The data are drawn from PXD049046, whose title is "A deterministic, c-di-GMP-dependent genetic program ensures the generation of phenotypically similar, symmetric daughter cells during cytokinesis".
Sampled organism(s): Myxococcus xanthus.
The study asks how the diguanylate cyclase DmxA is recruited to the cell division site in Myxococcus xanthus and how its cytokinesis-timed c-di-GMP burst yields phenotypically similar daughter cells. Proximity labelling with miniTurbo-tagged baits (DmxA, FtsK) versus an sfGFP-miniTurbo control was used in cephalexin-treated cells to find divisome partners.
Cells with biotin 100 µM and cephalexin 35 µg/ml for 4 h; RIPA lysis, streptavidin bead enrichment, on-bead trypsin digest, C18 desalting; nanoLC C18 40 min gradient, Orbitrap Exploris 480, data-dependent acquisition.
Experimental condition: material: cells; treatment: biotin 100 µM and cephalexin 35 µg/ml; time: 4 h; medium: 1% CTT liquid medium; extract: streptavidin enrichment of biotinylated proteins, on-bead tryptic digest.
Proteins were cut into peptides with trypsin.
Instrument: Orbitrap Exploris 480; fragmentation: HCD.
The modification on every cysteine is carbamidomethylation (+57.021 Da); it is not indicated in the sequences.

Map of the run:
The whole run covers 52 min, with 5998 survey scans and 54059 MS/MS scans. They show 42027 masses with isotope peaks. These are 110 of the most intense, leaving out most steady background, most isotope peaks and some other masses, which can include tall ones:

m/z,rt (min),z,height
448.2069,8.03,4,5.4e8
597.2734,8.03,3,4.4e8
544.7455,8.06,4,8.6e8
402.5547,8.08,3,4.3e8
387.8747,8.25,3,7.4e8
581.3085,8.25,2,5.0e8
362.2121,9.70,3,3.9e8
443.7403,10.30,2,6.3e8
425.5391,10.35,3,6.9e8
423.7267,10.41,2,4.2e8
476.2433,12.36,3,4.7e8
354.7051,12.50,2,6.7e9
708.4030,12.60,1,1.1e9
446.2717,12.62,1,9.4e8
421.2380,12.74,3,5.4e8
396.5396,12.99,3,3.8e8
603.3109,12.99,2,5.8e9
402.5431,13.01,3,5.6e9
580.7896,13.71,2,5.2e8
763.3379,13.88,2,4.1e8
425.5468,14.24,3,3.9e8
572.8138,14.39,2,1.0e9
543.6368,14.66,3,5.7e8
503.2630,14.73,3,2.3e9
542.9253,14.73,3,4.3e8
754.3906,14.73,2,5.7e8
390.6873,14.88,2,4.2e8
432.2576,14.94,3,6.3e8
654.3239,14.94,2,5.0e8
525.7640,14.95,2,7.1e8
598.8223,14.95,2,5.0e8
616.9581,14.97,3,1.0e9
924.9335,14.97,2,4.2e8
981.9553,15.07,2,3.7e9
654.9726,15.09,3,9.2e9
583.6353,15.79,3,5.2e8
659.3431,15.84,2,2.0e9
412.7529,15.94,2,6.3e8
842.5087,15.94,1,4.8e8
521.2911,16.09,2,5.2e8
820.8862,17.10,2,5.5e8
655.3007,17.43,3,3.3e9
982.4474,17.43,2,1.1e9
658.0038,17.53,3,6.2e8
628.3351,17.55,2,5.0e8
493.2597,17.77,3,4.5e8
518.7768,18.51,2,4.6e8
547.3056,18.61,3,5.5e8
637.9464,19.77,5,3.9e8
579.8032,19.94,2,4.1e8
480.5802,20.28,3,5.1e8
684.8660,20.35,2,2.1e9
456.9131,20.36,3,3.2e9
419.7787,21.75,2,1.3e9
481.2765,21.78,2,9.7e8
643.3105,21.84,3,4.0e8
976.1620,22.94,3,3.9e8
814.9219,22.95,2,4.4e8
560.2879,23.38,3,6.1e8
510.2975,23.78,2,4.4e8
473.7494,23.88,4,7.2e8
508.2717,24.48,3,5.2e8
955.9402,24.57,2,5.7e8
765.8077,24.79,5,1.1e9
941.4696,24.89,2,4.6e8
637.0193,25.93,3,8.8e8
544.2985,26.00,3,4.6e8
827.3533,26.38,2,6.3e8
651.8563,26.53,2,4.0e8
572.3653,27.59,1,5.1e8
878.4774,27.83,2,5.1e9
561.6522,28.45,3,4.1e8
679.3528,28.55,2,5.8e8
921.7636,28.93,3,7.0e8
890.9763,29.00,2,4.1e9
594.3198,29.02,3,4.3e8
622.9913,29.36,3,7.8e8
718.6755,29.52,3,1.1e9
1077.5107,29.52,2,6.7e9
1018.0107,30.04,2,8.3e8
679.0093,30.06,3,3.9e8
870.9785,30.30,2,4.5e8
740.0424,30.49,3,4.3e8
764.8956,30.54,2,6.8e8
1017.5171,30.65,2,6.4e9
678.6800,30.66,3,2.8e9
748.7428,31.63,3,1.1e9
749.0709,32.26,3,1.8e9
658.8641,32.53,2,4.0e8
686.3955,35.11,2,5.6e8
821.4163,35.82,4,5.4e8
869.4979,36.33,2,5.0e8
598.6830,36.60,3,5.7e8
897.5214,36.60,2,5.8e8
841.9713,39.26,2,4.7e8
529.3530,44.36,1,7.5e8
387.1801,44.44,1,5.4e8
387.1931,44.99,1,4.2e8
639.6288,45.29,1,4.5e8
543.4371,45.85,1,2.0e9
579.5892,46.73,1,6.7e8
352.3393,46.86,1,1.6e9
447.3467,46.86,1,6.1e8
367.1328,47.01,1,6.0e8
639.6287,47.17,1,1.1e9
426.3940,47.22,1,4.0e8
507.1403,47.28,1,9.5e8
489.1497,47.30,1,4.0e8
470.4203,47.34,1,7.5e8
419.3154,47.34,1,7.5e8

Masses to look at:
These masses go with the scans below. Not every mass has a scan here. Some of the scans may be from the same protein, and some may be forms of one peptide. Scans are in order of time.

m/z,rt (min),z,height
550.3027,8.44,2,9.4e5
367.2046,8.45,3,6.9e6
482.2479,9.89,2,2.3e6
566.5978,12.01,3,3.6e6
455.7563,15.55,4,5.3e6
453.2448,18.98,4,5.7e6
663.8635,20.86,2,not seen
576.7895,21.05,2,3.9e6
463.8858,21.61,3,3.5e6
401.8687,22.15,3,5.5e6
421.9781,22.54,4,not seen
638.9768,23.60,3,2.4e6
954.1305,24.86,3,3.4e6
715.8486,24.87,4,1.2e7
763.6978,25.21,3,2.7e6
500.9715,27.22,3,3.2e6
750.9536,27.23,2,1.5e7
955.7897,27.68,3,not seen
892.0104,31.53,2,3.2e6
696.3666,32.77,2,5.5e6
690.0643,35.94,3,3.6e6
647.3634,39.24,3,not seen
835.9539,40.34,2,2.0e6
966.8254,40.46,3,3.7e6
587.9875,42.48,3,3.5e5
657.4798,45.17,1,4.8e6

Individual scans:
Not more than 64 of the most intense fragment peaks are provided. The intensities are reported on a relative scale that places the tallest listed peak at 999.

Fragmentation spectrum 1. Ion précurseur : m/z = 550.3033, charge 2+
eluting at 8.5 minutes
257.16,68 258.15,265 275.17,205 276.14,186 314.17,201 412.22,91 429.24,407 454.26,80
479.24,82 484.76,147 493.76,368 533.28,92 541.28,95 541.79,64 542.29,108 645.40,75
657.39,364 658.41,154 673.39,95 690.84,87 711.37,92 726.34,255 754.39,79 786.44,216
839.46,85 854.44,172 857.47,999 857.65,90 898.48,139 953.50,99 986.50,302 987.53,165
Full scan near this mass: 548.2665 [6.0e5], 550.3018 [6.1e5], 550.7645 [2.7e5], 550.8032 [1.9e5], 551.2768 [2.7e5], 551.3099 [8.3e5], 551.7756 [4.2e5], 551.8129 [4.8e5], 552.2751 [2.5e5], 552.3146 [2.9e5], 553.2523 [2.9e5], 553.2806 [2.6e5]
Assignment: IEAEGPKEVK (prob. 0.99)
Source protein: DNA-directed RNA polymerase subunit alpha (rpoA, Q1D748)
Fragment assignments:
mz,ion
258.15,internal KE
314.17,b3
412.22,internal EGPK
429.24,y8^2+
454.26,internal PKEV
484.76,y9-H2O^2+
493.76,y9^2+
541.79,precursor-NH3^2+
657.39,y6
786.44,y7
839.46,y8-H2O
854.44,b8
857.47,y8
953.50,b9
986.50,y9

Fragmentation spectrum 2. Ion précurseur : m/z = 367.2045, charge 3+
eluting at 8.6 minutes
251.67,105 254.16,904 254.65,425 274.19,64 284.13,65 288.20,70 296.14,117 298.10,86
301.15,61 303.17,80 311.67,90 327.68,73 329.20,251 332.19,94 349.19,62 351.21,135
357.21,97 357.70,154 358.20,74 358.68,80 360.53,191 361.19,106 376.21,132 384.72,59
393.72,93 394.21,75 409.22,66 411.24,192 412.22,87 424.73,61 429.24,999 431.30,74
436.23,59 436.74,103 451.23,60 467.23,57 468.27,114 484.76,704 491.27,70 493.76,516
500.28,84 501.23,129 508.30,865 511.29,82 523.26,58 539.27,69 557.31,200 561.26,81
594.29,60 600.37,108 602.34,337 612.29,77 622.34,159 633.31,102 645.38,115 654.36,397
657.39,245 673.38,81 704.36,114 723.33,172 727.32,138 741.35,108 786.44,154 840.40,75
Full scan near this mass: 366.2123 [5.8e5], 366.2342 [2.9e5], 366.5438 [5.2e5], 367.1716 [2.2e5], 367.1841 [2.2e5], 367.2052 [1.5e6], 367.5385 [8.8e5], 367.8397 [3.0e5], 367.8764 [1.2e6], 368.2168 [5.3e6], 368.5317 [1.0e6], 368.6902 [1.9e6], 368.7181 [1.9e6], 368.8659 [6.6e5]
Same neutral mass as scan 1, in a different charge state and at about the same time. Shared peaks include scan 1's y6, y7, y8^2+ and y9^2+.
Assignment: IEAEGPKEVK (prob. 0.99)
Source protein: DNA-directed RNA polymerase subunit alpha (rpoA, Q1D748)
Fragment assignments:
mz,ion
284.13,internal EGP
329.20,y6^2+
358.20,y3-NH3
384.72,y7-H2O^2+
393.72,y7^2+
412.22,internal EGPK
429.24,y8^2+
484.76,y9-H2O^2+
493.76,y9^2+
600.37,y5
657.39,y6
786.44,y7
Another precursor seems to contribute: RPPPPGAPGAGK (3+, m/z 367.88): b2 254.16, b3 351.21, y6 500.28, y7 557.31, b6 602.34, y8 654.36, b7 673.38

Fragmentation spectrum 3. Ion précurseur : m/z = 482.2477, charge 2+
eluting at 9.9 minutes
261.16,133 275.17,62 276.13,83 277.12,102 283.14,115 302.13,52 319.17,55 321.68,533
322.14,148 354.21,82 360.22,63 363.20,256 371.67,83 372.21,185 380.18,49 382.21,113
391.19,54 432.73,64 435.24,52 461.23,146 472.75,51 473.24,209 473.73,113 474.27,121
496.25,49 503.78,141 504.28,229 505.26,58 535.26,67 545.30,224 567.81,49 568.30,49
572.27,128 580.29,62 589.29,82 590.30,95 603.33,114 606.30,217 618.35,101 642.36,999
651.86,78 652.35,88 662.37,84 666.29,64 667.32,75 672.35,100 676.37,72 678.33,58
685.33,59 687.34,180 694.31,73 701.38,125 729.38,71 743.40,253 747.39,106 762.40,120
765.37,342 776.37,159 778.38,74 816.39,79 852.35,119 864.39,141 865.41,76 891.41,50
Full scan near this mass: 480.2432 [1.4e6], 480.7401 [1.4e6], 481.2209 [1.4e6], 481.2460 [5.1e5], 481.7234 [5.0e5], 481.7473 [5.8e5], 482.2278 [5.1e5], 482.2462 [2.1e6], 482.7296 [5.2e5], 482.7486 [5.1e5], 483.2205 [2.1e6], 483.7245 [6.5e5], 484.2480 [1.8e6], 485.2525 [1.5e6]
Assignment: GYTPANVNK (prob. 0.99)
Source protein: DNA-directed RNA polymerase subunit alpha (rpoA, Q1D748)
Fragment assignments:
mz,ion
261.16,y2
283.14,internal PAN
321.68,y6^2+
322.14,b3
360.22,y3
363.20,y7-H2O^2+
372.21,y7^2+
382.21,internal PANV
473.24,precursor-H2O^2+
473.73,precursor-NH3^2+
496.25,internal PANVN
545.30,y5
642.36,y6
685.33,b7-H2O
743.40,y7

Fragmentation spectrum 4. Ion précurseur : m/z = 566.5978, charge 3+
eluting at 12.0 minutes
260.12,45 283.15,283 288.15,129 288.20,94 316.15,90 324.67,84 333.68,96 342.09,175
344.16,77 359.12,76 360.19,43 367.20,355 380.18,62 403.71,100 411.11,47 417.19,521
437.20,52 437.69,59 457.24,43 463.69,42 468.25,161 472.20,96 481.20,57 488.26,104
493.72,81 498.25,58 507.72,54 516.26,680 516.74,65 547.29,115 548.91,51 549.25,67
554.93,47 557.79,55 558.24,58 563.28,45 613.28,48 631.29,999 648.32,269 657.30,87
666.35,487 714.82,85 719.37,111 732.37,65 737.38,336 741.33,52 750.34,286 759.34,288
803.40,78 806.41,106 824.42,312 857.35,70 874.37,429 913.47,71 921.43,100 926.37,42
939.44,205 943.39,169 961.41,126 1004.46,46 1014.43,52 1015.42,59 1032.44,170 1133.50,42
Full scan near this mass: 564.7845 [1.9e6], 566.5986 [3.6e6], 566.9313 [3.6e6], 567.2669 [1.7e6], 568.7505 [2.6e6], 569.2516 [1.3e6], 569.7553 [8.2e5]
Assignment: RMEVDQDSATPTYGK (prob. 0.99)
Source protein: DNA-directed RNA polymerase subunit alpha (rpoA, Q1D748)
Fragment assignments:
mz,ion
260.12,internal SAT
283.15,y5^2+
288.15,b2
316.15,b5^2+
324.67,y6-H2O^2+
333.68,y6^2+
359.12,internal DQD
360.19,y7-H2O^2+
367.20,y3
380.18,b6^2+
403.71,y8-H2O^2+
417.19,b3
437.69,b7^2+
468.25,y4
472.20,b8-H2O^2+
481.20,b8^2+
488.26,a4
498.25,b4-H2O
507.72,b9-H2O^2+
516.26,b4
547.29,y5-H2O
558.24,b10-H2O^2+
613.28,b5-H2O
631.29,b5
666.35,y6
719.37,y7-H2O
737.38,y7
741.33,b6-H2O
759.34,b6
806.41,y8-H2O
824.42,y8
857.35,b7-NH3
874.37,b7
921.43,y9-H2O
939.44,y9
943.39,b8-H2O
961.41,b8
1014.43,b9-H2O
1015.42,b9-NH3
1032.44,b9
1133.50,b10

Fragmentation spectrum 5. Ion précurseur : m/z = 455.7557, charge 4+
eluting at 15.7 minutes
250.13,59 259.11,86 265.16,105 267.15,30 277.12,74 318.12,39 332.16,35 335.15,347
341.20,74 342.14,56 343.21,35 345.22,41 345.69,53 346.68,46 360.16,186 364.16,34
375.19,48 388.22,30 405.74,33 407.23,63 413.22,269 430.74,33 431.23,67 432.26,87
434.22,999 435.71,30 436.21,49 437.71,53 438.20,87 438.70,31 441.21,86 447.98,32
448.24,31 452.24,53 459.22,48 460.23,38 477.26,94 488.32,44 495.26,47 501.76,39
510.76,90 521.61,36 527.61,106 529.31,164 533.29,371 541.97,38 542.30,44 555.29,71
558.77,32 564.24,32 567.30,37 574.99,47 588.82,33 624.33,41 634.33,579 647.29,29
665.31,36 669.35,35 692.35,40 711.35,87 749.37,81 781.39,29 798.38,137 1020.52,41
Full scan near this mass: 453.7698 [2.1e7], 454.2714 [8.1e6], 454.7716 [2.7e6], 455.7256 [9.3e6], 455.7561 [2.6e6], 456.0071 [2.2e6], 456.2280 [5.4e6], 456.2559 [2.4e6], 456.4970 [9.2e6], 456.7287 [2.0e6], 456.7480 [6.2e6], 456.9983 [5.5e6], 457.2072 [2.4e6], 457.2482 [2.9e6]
Assignment: PVTLRPAKPSDEPSLGR (prob. 0.90)
Source protein: Acetyltransferase, GNAT family (MXAN_2367, Q1D9T6)
Fragment assignments:
mz,ion
265.16,y5^2+
345.22,y3
388.22,b11^3+
432.26,y4
529.31,y5
541.97,y15^3+
542.30,y15^3+ isotope
574.99,y16^3+
Another precursor seems to contribute: NKPHVNIGTIGHVDHGK (4+, m/z 456.50): y3 341.20, b4 477.26, y5 555.29, y6 692.35, y7 749.37, y10 1020.52

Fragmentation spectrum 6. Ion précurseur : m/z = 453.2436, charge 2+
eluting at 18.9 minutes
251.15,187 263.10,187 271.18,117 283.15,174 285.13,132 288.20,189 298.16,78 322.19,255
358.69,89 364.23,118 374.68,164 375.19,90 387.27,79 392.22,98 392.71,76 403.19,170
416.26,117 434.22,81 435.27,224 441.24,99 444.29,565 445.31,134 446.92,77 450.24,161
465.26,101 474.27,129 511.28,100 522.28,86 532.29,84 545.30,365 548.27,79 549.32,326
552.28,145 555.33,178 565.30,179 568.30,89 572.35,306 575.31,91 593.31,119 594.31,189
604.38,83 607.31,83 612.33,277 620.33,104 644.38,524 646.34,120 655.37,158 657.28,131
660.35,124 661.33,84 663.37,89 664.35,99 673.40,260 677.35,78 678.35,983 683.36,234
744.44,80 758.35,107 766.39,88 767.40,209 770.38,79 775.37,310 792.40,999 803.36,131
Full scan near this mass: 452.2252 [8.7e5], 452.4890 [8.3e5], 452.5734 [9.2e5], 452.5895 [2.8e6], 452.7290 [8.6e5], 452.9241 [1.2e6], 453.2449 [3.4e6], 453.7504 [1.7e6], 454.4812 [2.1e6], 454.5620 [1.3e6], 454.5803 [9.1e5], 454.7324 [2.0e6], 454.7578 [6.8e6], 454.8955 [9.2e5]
Assignment: LNENLFR (prob. 0.95)
Source protein: DNA-directed RNA polymerase subunit alpha (rpoA, Q1D748)
Fragment assignments:
mz,ion
322.19,y2
435.27,y3
532.29,y4-NH3
549.32,y4
660.35,y5-H2O
661.33,y5-NH3
678.35,y5
775.37,y6-NH3
792.40,y6
Another precursor seems to contribute: ARPWTATQGVLR (3+, m/z 452.59): y2 288.20, y3 387.27, y4 444.29, b4 511.28, y5 572.35, b5 612.33, y6 673.40, b6 683.36, y7 744.44

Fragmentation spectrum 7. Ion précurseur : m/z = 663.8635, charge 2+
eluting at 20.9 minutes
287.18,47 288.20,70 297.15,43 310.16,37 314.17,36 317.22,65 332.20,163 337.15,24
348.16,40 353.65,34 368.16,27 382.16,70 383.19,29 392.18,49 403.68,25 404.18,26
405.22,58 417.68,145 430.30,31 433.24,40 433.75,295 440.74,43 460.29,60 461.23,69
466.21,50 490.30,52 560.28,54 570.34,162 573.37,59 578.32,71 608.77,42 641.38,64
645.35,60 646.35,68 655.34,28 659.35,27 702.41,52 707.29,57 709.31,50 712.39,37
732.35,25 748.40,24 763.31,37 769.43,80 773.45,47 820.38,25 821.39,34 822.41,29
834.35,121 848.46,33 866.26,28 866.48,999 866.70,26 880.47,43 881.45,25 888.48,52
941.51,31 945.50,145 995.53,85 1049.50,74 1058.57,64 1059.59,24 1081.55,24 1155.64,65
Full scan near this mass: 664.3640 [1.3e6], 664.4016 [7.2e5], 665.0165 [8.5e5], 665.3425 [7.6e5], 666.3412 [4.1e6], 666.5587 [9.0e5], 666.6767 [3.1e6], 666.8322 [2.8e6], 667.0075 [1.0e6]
Assignment: FALEPGAAPVQAR (prob. 0.99)
Source protein: PilZ domain-containing protein (BHS09_12750, A0AAE6FZ52)
Fragment assignments:
mz,ion
297.15,internal PGAA
314.17,internal ALE
332.20,b3
433.75,y9^2+
570.34,y5
641.38,y6
655.34,precursor-NH3^2+
769.43,y8
866.48,y9
995.53,y10

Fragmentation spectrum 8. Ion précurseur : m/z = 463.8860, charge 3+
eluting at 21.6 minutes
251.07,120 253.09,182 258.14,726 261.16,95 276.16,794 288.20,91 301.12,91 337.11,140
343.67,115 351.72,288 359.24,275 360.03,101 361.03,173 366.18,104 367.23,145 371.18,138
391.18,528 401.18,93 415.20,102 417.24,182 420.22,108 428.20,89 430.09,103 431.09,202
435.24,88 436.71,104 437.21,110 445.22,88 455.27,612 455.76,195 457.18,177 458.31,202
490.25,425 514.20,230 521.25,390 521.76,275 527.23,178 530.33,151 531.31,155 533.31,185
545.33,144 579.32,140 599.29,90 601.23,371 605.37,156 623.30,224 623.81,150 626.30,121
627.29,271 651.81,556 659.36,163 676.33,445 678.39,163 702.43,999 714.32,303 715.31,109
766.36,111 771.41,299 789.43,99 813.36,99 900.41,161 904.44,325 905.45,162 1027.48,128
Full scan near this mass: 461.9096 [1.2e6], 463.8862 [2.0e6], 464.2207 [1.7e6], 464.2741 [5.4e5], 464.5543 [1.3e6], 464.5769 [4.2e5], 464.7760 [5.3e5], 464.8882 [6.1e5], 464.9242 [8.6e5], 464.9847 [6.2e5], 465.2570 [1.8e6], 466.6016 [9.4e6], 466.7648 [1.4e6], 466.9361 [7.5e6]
Assignment: SGGFHDIWVDEK (prob. 0.99)
Source protein: Acetyltransferase, GNAT family (MXAN_2367, Q1D9T6)
Fragment assignments:
mz,ion
253.09,internal HD
258.14,y2-H2O
276.16,y2
301.12,b6^2+
366.18,internal HDI
391.18,y3
401.18,internal WVD
415.20,internal DIW
457.18,internal GFHD
490.25,y4
521.25,y8^2+
601.23,b6
623.30,y10^2+
651.81,y11^2+
676.33,y5
714.32,b7
771.41,y6-H2O
789.43,y6
900.41,b8
904.44,y7

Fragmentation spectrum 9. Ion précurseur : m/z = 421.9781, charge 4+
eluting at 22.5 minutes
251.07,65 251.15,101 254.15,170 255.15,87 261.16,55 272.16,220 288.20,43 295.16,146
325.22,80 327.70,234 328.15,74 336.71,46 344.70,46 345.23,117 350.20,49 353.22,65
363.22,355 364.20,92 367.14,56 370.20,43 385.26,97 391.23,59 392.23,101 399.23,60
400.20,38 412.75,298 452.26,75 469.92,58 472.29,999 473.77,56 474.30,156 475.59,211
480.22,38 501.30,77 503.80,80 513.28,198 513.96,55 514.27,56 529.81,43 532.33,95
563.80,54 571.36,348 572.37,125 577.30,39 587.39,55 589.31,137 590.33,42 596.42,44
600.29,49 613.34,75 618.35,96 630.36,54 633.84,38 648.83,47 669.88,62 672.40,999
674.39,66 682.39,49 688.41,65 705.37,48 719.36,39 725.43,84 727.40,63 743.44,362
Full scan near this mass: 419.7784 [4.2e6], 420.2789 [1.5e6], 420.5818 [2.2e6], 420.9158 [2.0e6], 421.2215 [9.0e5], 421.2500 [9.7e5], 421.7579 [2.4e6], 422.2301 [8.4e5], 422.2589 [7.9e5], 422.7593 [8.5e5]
Assignment: FLNDHLASVVHAHPK (prob. 0.90)
Source protein: 2-amino-3-carboxymuconate-6-semialdehyde decarboxylase (BHS09_04725, A0AAE6FVZ0)
Fragment assignments:
mz,ion
261.16,b2
295.16,y5^2+
344.70,y6^2+
364.20,y3-NH3
399.23,y11^3+
452.26,y4
475.59,y13^3+
513.28,y14^3+
529.81,y10^2+
589.31,y5

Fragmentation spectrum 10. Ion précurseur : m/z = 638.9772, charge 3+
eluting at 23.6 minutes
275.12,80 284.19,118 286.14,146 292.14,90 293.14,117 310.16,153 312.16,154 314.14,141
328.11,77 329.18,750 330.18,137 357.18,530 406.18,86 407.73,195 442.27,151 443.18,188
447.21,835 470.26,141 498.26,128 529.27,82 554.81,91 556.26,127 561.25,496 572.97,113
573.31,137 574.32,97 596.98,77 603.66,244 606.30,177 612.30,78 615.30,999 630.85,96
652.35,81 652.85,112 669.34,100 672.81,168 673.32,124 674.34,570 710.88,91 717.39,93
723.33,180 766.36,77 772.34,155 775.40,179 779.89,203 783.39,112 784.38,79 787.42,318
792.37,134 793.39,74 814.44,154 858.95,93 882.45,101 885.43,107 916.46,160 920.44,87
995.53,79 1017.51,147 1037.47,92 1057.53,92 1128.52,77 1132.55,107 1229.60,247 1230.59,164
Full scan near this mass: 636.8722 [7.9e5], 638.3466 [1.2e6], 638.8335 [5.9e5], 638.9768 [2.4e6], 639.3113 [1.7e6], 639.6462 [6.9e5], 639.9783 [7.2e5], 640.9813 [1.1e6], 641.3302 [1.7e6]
Assignment: AGDIITDPDTEILNPGHH (prob. 0.99)
Source protein: DNA-directed RNA polymerase subunit alpha (rpoA, Q1D748)
Fragment assignments:
mz,ion
275.12,y2-H2O
286.14,internal GDI
292.14,internal PGH
293.14,y2
314.14,internal TDP
328.11,internal DPD
329.18,a4
357.18,b4
406.18,internal NPGH
442.27,a5
443.18,internal PDTE
447.21,y4
470.26,b5
556.26,internal PDTEI
561.25,y5
606.30,y11-H2O^2+
615.30,y11^2+
669.34,internal PDTEIL
672.81,y12^2+
674.34,y6
723.33,y13^2+
779.89,y14^2+
783.39,b8
787.42,y7
885.43,y16-NH3^2+
916.46,y8
1017.51,y9
1128.52,b11
1132.55,y10
1229.60,y11

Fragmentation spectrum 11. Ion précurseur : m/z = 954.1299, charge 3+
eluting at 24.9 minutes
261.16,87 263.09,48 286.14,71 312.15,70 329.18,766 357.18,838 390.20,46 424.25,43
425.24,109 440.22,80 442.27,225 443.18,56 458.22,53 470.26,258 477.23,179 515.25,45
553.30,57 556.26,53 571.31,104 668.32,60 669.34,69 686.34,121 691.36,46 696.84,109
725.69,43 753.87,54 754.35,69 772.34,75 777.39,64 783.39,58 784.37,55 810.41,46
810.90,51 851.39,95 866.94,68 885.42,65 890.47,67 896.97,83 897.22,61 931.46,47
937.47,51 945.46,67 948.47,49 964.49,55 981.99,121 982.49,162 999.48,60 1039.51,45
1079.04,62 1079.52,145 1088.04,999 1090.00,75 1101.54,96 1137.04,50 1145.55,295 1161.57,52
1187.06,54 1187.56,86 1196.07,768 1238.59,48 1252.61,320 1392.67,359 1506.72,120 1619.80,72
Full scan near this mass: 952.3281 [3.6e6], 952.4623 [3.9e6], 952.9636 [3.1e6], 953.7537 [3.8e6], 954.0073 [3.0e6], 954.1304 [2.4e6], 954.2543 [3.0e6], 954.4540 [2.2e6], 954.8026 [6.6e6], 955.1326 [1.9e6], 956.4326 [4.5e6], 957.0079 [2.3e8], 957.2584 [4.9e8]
Compared with scan 10, the neutral mass is about 945.46 Da heavier. The peaks in common include scan 10's b4, b5 and b8. Shifted by that mass, divided by the ion's charge: that scan's y2 to 1238.59 (y11 here), y4 to 1392.67 (y13 here), y5 to 1506.72 (y14 here), y6 to 1619.80 (y15 here), y11^2+ to 1088.04 (y20^2+ here).
Assignment: AGDIITDPDTEILNPGHHICTISEGGK (prob. 0.99)
Source protein: DNA-directed RNA polymerase subunit alpha (rpoA, Q1D748)
Fragment assignments:
mz,ion
261.16,y3
286.14,internal GDI
329.18,a4
357.18,b4
390.20,y4
442.27,a5
443.18,internal PDTE
470.26,b5
477.23,y5
553.30,b6-H2O
571.31,b6
668.32,b7-H2O
669.34,internal PDTEIL
686.34,b7
691.36,y7
696.84,y13^2+
753.87,y14^2+
783.39,b8
810.41,y15^2+
810.90,y15^2+ isotope
851.39,y8
866.94,y16^2+
931.46,y17^2+
981.99,y18^2+
982.49,y18^2+ isotope
1039.51,y19^2+
1079.52,y20-NH3^2+
1088.04,y20^2+
1101.54,y10
1137.04,y21-NH3^2+
1145.55,y21^2+
1187.06,y22-H2O^2+
1187.56,y22-NH3^2+
1196.07,y22^2+
1238.59,y11
1252.61,y23^2+
1392.67,y13
1506.72,y14
1619.80,y15

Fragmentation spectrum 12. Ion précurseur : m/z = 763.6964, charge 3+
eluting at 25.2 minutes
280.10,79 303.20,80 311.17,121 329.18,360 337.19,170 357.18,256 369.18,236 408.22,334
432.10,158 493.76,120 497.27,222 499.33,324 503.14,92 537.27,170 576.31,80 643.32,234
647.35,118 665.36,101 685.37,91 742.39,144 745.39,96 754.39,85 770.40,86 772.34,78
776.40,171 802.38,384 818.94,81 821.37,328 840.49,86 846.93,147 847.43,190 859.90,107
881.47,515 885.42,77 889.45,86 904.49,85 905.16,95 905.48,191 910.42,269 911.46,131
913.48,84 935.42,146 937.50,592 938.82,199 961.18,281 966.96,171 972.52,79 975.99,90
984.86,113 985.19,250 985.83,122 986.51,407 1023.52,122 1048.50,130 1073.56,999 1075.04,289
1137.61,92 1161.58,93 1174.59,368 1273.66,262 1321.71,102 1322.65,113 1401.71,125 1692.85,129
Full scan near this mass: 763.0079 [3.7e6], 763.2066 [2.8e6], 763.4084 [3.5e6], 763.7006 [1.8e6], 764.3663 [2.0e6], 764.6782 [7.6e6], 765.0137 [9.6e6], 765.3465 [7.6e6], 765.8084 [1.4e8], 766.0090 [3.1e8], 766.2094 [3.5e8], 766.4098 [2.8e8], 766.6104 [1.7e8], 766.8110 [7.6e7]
Against scan 10, the neutral mass is about 374.16 Da heavier. Recurring here: that scan's b4. Moved by the same mass, divided by the ion's charge: that scan's y4 to 821.37 (y7 here), y5 to 935.42 (y8 here), y6 to 1048.50 (y9 here), y7 to 1161.58 (y10 here), y11^2+ to 802.38 (y14^2+ here).
Assignment: AGDIITDPDTEILNPGHHICT (prob. 0.90)
Source protein: DNA-directed RNA polymerase subunit alpha (rpoA, Q1D748)
Fragment assignments:
mz,ion
280.10,y2
329.18,a4
357.18,b4
802.38,y14^2+
821.37,y7
859.90,y15^2+
910.42,y16^2+
935.42,y8
966.96,y17^2+
1048.50,y9
1161.58,y10

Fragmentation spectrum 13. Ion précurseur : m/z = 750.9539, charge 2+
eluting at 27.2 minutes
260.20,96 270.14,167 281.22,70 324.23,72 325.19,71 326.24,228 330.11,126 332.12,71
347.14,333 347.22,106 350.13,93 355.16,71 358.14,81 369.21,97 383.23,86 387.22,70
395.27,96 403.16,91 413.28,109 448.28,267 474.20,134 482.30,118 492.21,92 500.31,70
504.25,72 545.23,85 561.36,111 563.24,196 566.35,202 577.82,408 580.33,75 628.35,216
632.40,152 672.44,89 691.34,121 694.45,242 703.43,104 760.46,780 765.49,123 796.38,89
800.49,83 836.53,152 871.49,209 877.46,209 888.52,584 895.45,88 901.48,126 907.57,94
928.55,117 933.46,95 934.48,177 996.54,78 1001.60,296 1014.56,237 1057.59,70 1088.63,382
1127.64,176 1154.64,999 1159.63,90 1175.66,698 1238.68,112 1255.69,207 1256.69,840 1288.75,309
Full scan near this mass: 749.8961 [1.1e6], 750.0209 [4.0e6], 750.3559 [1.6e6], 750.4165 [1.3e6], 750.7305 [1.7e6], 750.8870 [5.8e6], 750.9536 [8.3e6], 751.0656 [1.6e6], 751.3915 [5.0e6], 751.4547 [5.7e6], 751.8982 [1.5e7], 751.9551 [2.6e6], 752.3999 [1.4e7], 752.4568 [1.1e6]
Assignment: VLLSSLQGAAITTVK (prob. 0.99)
Source protein: DNA-directed RNA polymerase subunit alpha (rpoA, Q1D748)
Fragment assignments:
mz,ion
326.24,b3
387.22,internal AITT
395.27,b4-H2O
413.28,b4
448.28,y4
482.30,b5-H2O
500.31,b5
561.36,y5
632.40,y6
703.43,y7
760.46,y8
871.49,y9-NH3
888.52,y9
1001.60,y10
1088.63,y11
1175.66,y12
1288.75,y13

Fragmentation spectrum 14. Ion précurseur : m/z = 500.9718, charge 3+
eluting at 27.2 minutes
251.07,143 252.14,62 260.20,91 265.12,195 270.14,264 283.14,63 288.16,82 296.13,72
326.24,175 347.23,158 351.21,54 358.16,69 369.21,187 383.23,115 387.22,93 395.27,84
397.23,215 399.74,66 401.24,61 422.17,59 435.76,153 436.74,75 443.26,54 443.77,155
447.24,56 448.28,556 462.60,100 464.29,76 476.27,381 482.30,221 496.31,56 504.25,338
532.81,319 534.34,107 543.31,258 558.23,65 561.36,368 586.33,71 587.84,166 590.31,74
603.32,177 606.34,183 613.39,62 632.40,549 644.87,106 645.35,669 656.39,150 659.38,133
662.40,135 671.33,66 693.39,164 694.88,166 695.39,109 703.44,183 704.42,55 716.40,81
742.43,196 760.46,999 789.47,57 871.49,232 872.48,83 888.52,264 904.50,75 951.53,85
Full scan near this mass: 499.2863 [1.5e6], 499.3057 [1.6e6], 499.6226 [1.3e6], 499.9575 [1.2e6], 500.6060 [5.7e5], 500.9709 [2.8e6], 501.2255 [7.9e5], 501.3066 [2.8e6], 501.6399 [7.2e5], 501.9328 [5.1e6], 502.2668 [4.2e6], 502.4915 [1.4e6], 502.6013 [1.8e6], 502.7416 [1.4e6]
Same neutral mass as scan 13, at another charge and at about the same time. Recurring here: scan 13's b3, y4, y5, y6, y7, y8 and y9.
Assignment: VLLSSLQGAAITTVK (prob. 0.99)
Source protein: DNA-directed RNA polymerase subunit alpha (rpoA, Q1D748)
Fragment assignments:
mz,ion
270.14,internal LSS-H2O
288.16,internal LSS
326.24,b3
347.23,y3
387.22,internal AITT
395.27,b4-H2O
401.24,internal LLSS
435.76,y9-H2O^2+
448.28,y4
482.30,b5-H2O
561.36,y5
613.39,b6
632.40,y6
644.87,y13^2+
703.44,y7
760.46,y8
871.49,y9-NH3
888.52,y9

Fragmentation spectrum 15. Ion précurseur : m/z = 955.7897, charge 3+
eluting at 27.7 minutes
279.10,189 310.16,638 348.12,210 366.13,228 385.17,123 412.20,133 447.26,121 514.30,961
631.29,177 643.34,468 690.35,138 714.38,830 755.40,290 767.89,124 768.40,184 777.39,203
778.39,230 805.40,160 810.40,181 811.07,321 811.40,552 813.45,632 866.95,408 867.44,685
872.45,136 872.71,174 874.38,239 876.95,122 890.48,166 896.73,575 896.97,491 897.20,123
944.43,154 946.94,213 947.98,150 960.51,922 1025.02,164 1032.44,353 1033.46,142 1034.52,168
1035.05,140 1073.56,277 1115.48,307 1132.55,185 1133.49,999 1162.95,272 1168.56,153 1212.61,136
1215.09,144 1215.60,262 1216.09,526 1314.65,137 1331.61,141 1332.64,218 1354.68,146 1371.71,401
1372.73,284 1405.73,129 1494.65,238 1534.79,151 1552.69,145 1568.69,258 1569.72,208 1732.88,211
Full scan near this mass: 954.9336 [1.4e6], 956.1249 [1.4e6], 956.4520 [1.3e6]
Against scan 4, this peptide measures about 1167.58 Da heavier. Recurring here: that scan's b5, b7, b9 and b10. Shifted by that mass, divided by the ion's charge: scan 4's y3 to 1534.79 (y11 here), y5^2+ to 866.95 (y13^2+ here).
Assignment: RMEVDQDSATPTYGK(bio)FVAEPLER (prob. 0.90)
Source protein: DNA-directed RNA polymerase subunit alpha (rpoA, Q1D748)
Fragment assignments:
mz,ion
412.20,internal GK(bio)
514.30,y4
631.29,b5
643.34,y5
714.38,y6
767.89,y11^2+
768.40,y11^2+ isotope
813.45,y7
866.95,y13^2+
874.38,b7
944.43,b15-H2O^2+
960.51,y8
1032.44,b9
1115.48,b10-H2O
1133.49,b10
1216.09,y20-H2O^2+
1331.61,b12
1354.68,y10-NH3
1371.71,y10
1494.65,b13
1534.79,y11
1732.88,y13

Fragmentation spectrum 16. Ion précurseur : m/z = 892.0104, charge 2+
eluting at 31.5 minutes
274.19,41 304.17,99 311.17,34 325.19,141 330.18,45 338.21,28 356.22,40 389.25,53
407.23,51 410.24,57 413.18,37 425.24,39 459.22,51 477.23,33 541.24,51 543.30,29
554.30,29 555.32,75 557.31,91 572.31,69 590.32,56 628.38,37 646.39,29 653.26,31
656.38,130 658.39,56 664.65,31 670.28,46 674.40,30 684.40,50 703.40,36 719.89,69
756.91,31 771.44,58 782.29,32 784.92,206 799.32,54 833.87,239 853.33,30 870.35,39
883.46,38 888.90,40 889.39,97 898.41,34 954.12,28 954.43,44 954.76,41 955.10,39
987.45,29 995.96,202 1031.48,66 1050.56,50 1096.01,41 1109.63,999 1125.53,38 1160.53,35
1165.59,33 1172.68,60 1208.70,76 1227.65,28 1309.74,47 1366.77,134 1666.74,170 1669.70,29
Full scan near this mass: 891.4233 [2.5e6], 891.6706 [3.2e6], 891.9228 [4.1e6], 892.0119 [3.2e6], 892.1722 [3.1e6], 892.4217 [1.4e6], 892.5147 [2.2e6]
Assignment: FVGLGTVPLQSPELAVR (prob. 0.99)
Source protein: 2-amino-3-carboxymuconate-6-semialdehyde decarboxylase (BHS09_04725, A0AAE6FVZ0)
Fragment assignments:
mz,ion
274.19,y2
304.17,b3
555.32,y10^2+
557.31,b6-H2O
656.38,b7-H2O
684.40,y6
771.44,b8
1109.63,y10
1208.70,y11
1309.74,y12
1366.77,y13
Another precursor seems to contribute: ELLSFLPSNNQEEAPVQPCEDDAFRAEESLK (4+, m/z 891.42): b3 356.22, b5 590.32, b6 703.40, y9 1050.56, y10 1165.59, y14 1666.74

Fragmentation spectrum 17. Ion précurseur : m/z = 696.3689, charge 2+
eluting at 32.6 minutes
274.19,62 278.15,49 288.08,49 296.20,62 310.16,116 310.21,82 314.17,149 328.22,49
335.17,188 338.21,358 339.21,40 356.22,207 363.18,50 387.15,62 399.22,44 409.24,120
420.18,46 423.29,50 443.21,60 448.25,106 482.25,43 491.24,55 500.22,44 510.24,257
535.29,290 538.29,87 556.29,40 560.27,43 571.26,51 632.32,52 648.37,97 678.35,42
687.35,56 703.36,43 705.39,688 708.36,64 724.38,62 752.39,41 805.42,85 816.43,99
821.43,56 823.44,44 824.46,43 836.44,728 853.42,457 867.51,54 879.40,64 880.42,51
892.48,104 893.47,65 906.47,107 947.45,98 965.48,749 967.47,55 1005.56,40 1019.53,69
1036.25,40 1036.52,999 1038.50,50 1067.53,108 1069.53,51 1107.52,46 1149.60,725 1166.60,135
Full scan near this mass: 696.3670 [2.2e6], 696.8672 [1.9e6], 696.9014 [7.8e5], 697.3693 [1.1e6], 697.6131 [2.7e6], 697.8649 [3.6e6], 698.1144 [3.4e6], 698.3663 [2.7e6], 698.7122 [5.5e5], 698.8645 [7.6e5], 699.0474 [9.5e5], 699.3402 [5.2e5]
Assignment: EILAEMGLSLGMK (prob. 0.99)
Source protein: DNA-directed RNA polymerase subunit alpha (rpoA, Q1D748)
Fragment assignments:
mz,ion
278.15,y2
314.17,internal LAE
328.22,a3
335.17,y3
338.21,b3-H2O
356.22,b3
409.24,b4-H2O
448.25,y4
510.24,y10-NH3^2+
535.29,y5
538.29,b5-H2O
556.29,b5
648.37,y6
687.35,b6
705.39,y7
836.44,y8
947.45,y9-H2O
965.48,y9
1036.52,y10
1149.60,y11

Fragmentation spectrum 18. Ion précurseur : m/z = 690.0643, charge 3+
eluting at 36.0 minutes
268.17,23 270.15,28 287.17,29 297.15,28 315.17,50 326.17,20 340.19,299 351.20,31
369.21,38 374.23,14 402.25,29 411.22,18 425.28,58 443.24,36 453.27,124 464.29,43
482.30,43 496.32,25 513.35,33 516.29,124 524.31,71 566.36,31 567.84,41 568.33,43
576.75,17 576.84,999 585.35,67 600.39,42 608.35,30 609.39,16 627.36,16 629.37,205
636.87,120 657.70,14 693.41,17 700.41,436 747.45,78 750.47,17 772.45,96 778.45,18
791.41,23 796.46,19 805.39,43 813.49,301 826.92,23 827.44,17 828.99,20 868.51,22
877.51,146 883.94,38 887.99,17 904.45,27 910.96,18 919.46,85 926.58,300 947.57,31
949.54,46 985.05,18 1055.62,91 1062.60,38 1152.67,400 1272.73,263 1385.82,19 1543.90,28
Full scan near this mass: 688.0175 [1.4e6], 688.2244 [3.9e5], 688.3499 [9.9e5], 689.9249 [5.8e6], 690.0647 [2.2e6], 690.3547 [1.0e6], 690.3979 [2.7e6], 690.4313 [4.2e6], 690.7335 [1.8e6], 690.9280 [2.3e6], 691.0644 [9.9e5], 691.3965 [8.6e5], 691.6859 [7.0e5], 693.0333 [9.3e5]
Assignment: VAGSPIGTIPIDSLFSPIRK (prob. 0.99)
Source protein: DNA-directed RNA polymerase subunit alpha (rpoA, Q1D748)
Fragment assignments:
mz,ion
268.17,internal PIG
287.17,a4
297.15,b4-H2O
315.17,b4
326.17,internal PID
369.21,internal PIGT
374.23,y6^2+
425.28,internal TIPI
482.30,internal PIGTI
513.35,y4
600.39,y5
636.87,y11^2+
693.41,y12^2+
747.45,y6
772.45,y14^2+
778.45,b9-H2O
796.46,b9
828.99,y15^2+
868.51,y16-H2O^2+
877.51,y16^2+
947.57,y8
949.54,y18^2+
985.05,y19^2+
1062.60,y9
1272.73,y11
1385.82,y12
1543.90,y14

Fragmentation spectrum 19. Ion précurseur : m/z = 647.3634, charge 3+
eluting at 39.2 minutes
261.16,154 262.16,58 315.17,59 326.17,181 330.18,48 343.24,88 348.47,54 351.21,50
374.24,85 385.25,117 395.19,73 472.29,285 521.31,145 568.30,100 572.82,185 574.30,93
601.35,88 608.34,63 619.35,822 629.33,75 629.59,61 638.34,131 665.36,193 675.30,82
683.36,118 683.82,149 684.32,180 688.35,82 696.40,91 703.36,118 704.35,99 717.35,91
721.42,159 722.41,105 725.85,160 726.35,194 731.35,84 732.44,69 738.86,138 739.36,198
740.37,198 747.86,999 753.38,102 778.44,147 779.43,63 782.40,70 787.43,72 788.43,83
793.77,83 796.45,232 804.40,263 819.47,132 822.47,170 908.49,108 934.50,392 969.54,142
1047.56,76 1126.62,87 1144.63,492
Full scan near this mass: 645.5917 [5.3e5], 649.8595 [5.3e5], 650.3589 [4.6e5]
Compared with scan 18, this peptide measures about 128.10 Da lighter. The peaks in common include that scan's b4 and b9. Shifted by that mass: that scan's y4 to 385.25 (y3 here), y5 to 472.29 (y4 here), y6 to 619.35 (y5 here), y8 to 819.47 (y7 here), y9 to 934.50 (y8 here).
Assignment: VAGSPIGTIPIDSLFSPIR (prob. 0.99)
Source protein: DNA-directed RNA polymerase subunit alpha (rpoA, Q1D748)
Fragment assignments:
mz,ion
315.17,b4
326.17,internal PID
385.25,y3
472.29,y4
572.82,y10^2+
601.35,y5-H2O
619.35,y5
665.36,b8-H2O
683.36,b8
732.44,y6
778.44,b9-H2O
796.45,b9
819.47,y7
934.50,y8
1126.62,y10-H2O
1144.63,y10

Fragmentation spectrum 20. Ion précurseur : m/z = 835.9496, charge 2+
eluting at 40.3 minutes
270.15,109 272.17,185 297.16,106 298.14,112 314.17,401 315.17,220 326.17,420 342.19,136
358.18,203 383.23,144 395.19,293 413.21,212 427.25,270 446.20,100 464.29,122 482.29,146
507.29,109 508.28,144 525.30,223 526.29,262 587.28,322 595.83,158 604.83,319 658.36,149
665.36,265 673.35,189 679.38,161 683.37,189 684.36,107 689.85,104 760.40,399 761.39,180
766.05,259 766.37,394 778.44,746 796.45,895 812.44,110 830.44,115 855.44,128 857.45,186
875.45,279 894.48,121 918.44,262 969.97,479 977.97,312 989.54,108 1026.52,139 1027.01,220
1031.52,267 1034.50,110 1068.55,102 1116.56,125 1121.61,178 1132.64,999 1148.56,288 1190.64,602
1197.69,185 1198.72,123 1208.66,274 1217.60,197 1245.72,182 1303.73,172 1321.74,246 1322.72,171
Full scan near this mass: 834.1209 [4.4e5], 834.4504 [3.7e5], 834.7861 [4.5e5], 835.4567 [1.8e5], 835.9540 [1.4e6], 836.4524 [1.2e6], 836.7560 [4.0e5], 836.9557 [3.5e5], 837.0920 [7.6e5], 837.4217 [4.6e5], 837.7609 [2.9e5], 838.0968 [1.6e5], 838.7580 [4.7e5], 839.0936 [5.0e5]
Compared with scan 19, the neutral mass is about 269.18 Da lighter. Recurring here: scan 19's b4, b8 and b9. Shifted by that mass: that scan's y10 to 875.45 (y8 here).
Assignment: VAGSPIGTIPIDSLFSP (prob. 0.90)
Source protein: DNA-directed RNA polymerase subunit alpha (rpoA, Q1D748)
Fragment assignments:
mz,ion
297.16,b4-H2O
315.17,b4
326.17,internal PID
413.21,internal PIDS
482.29,internal PIGTI
507.29,b6-H2O
525.30,b6
526.29,internal PIDSL
665.36,b8-H2O
673.35,internal PIDSLF
683.37,b8
778.44,b9-H2O
796.45,b9
857.45,y8-H2O
875.45,y8
1121.61,b12
1190.64,b13-H2O
1208.66,b13
1303.73,b14-H2O
1321.74,b14

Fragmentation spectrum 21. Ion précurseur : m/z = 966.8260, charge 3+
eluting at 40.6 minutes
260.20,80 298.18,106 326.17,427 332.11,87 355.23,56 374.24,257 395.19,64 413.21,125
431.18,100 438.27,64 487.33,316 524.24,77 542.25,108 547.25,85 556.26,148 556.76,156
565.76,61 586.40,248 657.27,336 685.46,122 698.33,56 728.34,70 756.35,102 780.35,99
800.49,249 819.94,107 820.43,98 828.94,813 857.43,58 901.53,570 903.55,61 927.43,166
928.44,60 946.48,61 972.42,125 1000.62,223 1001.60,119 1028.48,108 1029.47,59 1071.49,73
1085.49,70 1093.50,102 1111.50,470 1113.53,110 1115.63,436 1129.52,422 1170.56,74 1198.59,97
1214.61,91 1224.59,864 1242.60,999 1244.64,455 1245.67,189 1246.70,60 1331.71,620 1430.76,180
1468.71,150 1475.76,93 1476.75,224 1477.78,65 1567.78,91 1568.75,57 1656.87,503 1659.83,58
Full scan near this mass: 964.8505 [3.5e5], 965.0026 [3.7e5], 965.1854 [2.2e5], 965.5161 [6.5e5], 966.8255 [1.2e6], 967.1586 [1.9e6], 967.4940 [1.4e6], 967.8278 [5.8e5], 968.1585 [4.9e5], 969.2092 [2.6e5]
Assignment: IEGVDHEFTTIPEVSEDVTDVVLNLK (prob. 0.99)
Source protein: DNA-directed RNA polymerase subunit alpha (rpoA, Q1D748)
Fragment assignments:
mz,ion
260.20,y2
326.17,internal PEV
332.11,internal SED
374.24,y3
413.21,internal PEVS
431.18,internal VSED
487.33,y4
542.25,internal PEVSE
556.26,b10-H2O^2+
556.76,b10-H2O^2+ isotope
586.40,y5
657.27,internal PEVSED
685.46,y6
780.35,b7
800.49,y7
819.94,y15-H2O^2+
820.43,y15-NH3^2+
828.94,y15^2+
901.53,y8
927.43,b8
1000.62,y9
1028.48,b9
1111.50,b10-H2O
1115.63,y10
1129.52,b10
1214.61,a11
1224.59,b11-H2O
1242.60,b11
1331.71,y12
1430.76,y13
1468.71,b13
1567.78,b14
1656.87,y15

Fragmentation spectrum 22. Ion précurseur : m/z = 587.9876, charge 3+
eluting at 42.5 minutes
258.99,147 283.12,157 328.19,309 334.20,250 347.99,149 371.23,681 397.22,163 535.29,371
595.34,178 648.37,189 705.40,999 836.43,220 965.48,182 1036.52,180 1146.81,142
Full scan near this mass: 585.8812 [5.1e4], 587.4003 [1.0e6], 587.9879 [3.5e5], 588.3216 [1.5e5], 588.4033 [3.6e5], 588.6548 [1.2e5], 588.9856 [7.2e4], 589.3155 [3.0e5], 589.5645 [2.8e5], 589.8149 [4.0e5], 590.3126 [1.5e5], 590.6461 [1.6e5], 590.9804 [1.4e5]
Relative to scan 17, this peptide measures about 370.22 Da heavier. Shared peaks include scan 17's y5, y6, y7, y8, y9 and y10.
Assignment: EIKEILAEMGLSLGMK (prob. 0.90)
Source protein: DNA-directed RNA polymerase subunit alpha (rpoA, Q1D748)
Fragment assignments:
mz,ion
371.23,b3
535.29,y5
595.34,b5-H2O
648.37,y6
705.40,y7
836.43,y8
965.48,y9
1036.52,y10

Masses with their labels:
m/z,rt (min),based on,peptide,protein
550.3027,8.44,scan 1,IEAEGPKEVK,rpoA
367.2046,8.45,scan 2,IEAEGPKEVK,rpoA
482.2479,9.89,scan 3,GYTPANVNK,rpoA
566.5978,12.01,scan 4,RMEVDQDSATPTYGK,rpoA
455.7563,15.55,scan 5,PVTLRPAKPSDEPSLGR,"Acetyltransferase, GNAT family (Q1D9T6)"
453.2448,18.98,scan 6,LNENLFR,rpoA
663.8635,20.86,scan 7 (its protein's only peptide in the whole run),FALEPGAAPVQAR,PilZ domain-containing protein (A0AAE6FZ52) (rests on one peptide)
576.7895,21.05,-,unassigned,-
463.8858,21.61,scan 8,SGGFHDIWVDEK,"Acetyltransferase, GNAT family (Q1D9T6)"
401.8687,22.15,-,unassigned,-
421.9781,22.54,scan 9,FLNDHLASVVHAHPK,2-amino-3-carboxymuconate-6-semialdehyde decarboxylase (A0AAE6FVZ0)
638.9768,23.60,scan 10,AGDIITDPDTEILNPGHH,rpoA
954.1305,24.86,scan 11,AGDIITDPDTEILNPGHHICTISEGGK,rpoA
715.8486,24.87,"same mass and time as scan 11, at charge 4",AGDIITDPDTEILNPGHHICTISEGGK,rpoA
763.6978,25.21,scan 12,AGDIITDPDTEILNPGHHICT,rpoA
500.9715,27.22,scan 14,VLLSSLQGAAITTVK,rpoA
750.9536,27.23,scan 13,VLLSSLQGAAITTVK,rpoA
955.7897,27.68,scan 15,RMEVDQDSATPTYGK(bio)FVAEPLER,rpoA
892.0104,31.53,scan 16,FVGLGTVPLQSPELAVR,2-amino-3-carboxymuconate-6-semialdehyde decarboxylase (A0AAE6FVZ0)
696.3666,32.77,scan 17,EILAEMGLSLGMK,rpoA
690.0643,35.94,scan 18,VAGSPIGTIPIDSLFSPIRK,rpoA
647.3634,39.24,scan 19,VAGSPIGTIPIDSLFSPIR,rpoA
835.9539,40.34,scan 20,VAGSPIGTIPIDSLFSP,rpoA
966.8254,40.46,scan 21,IEGVDHEFTTIPEVSEDVTDVVLNLK,rpoA
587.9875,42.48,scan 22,EIKEILAEMGLSLGMK,rpoA
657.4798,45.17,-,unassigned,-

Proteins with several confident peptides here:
- Scans 1, 2, 3, 4, 6, 10, 11, 12, 13, 14, 15, 17, 18, 19, 20, 21 and 22: 15 peptides of DNA-directed RNA polymerase subunit alpha (rpoA, Q1D748). These scans cover residues 18-40, 53-93, 109-145, 157-185, 255-261 and 308-323 of its 340 residues.
- Scans 5 and 8: 2 peptides of Acetyltransferase, GNAT family (MXAN_2367, Q1D9T6). These scans cover residues 2-18 and 89-100 of its 164 residues.
- Scans 9 and 16: 2 peptides of 2-amino-3-carboxymuconate-6-semialdehyde decarboxylase (BHS09_04725, A0AAE6FVZ0). These scans cover residues 96-110 and 112-128 of its 338 residues.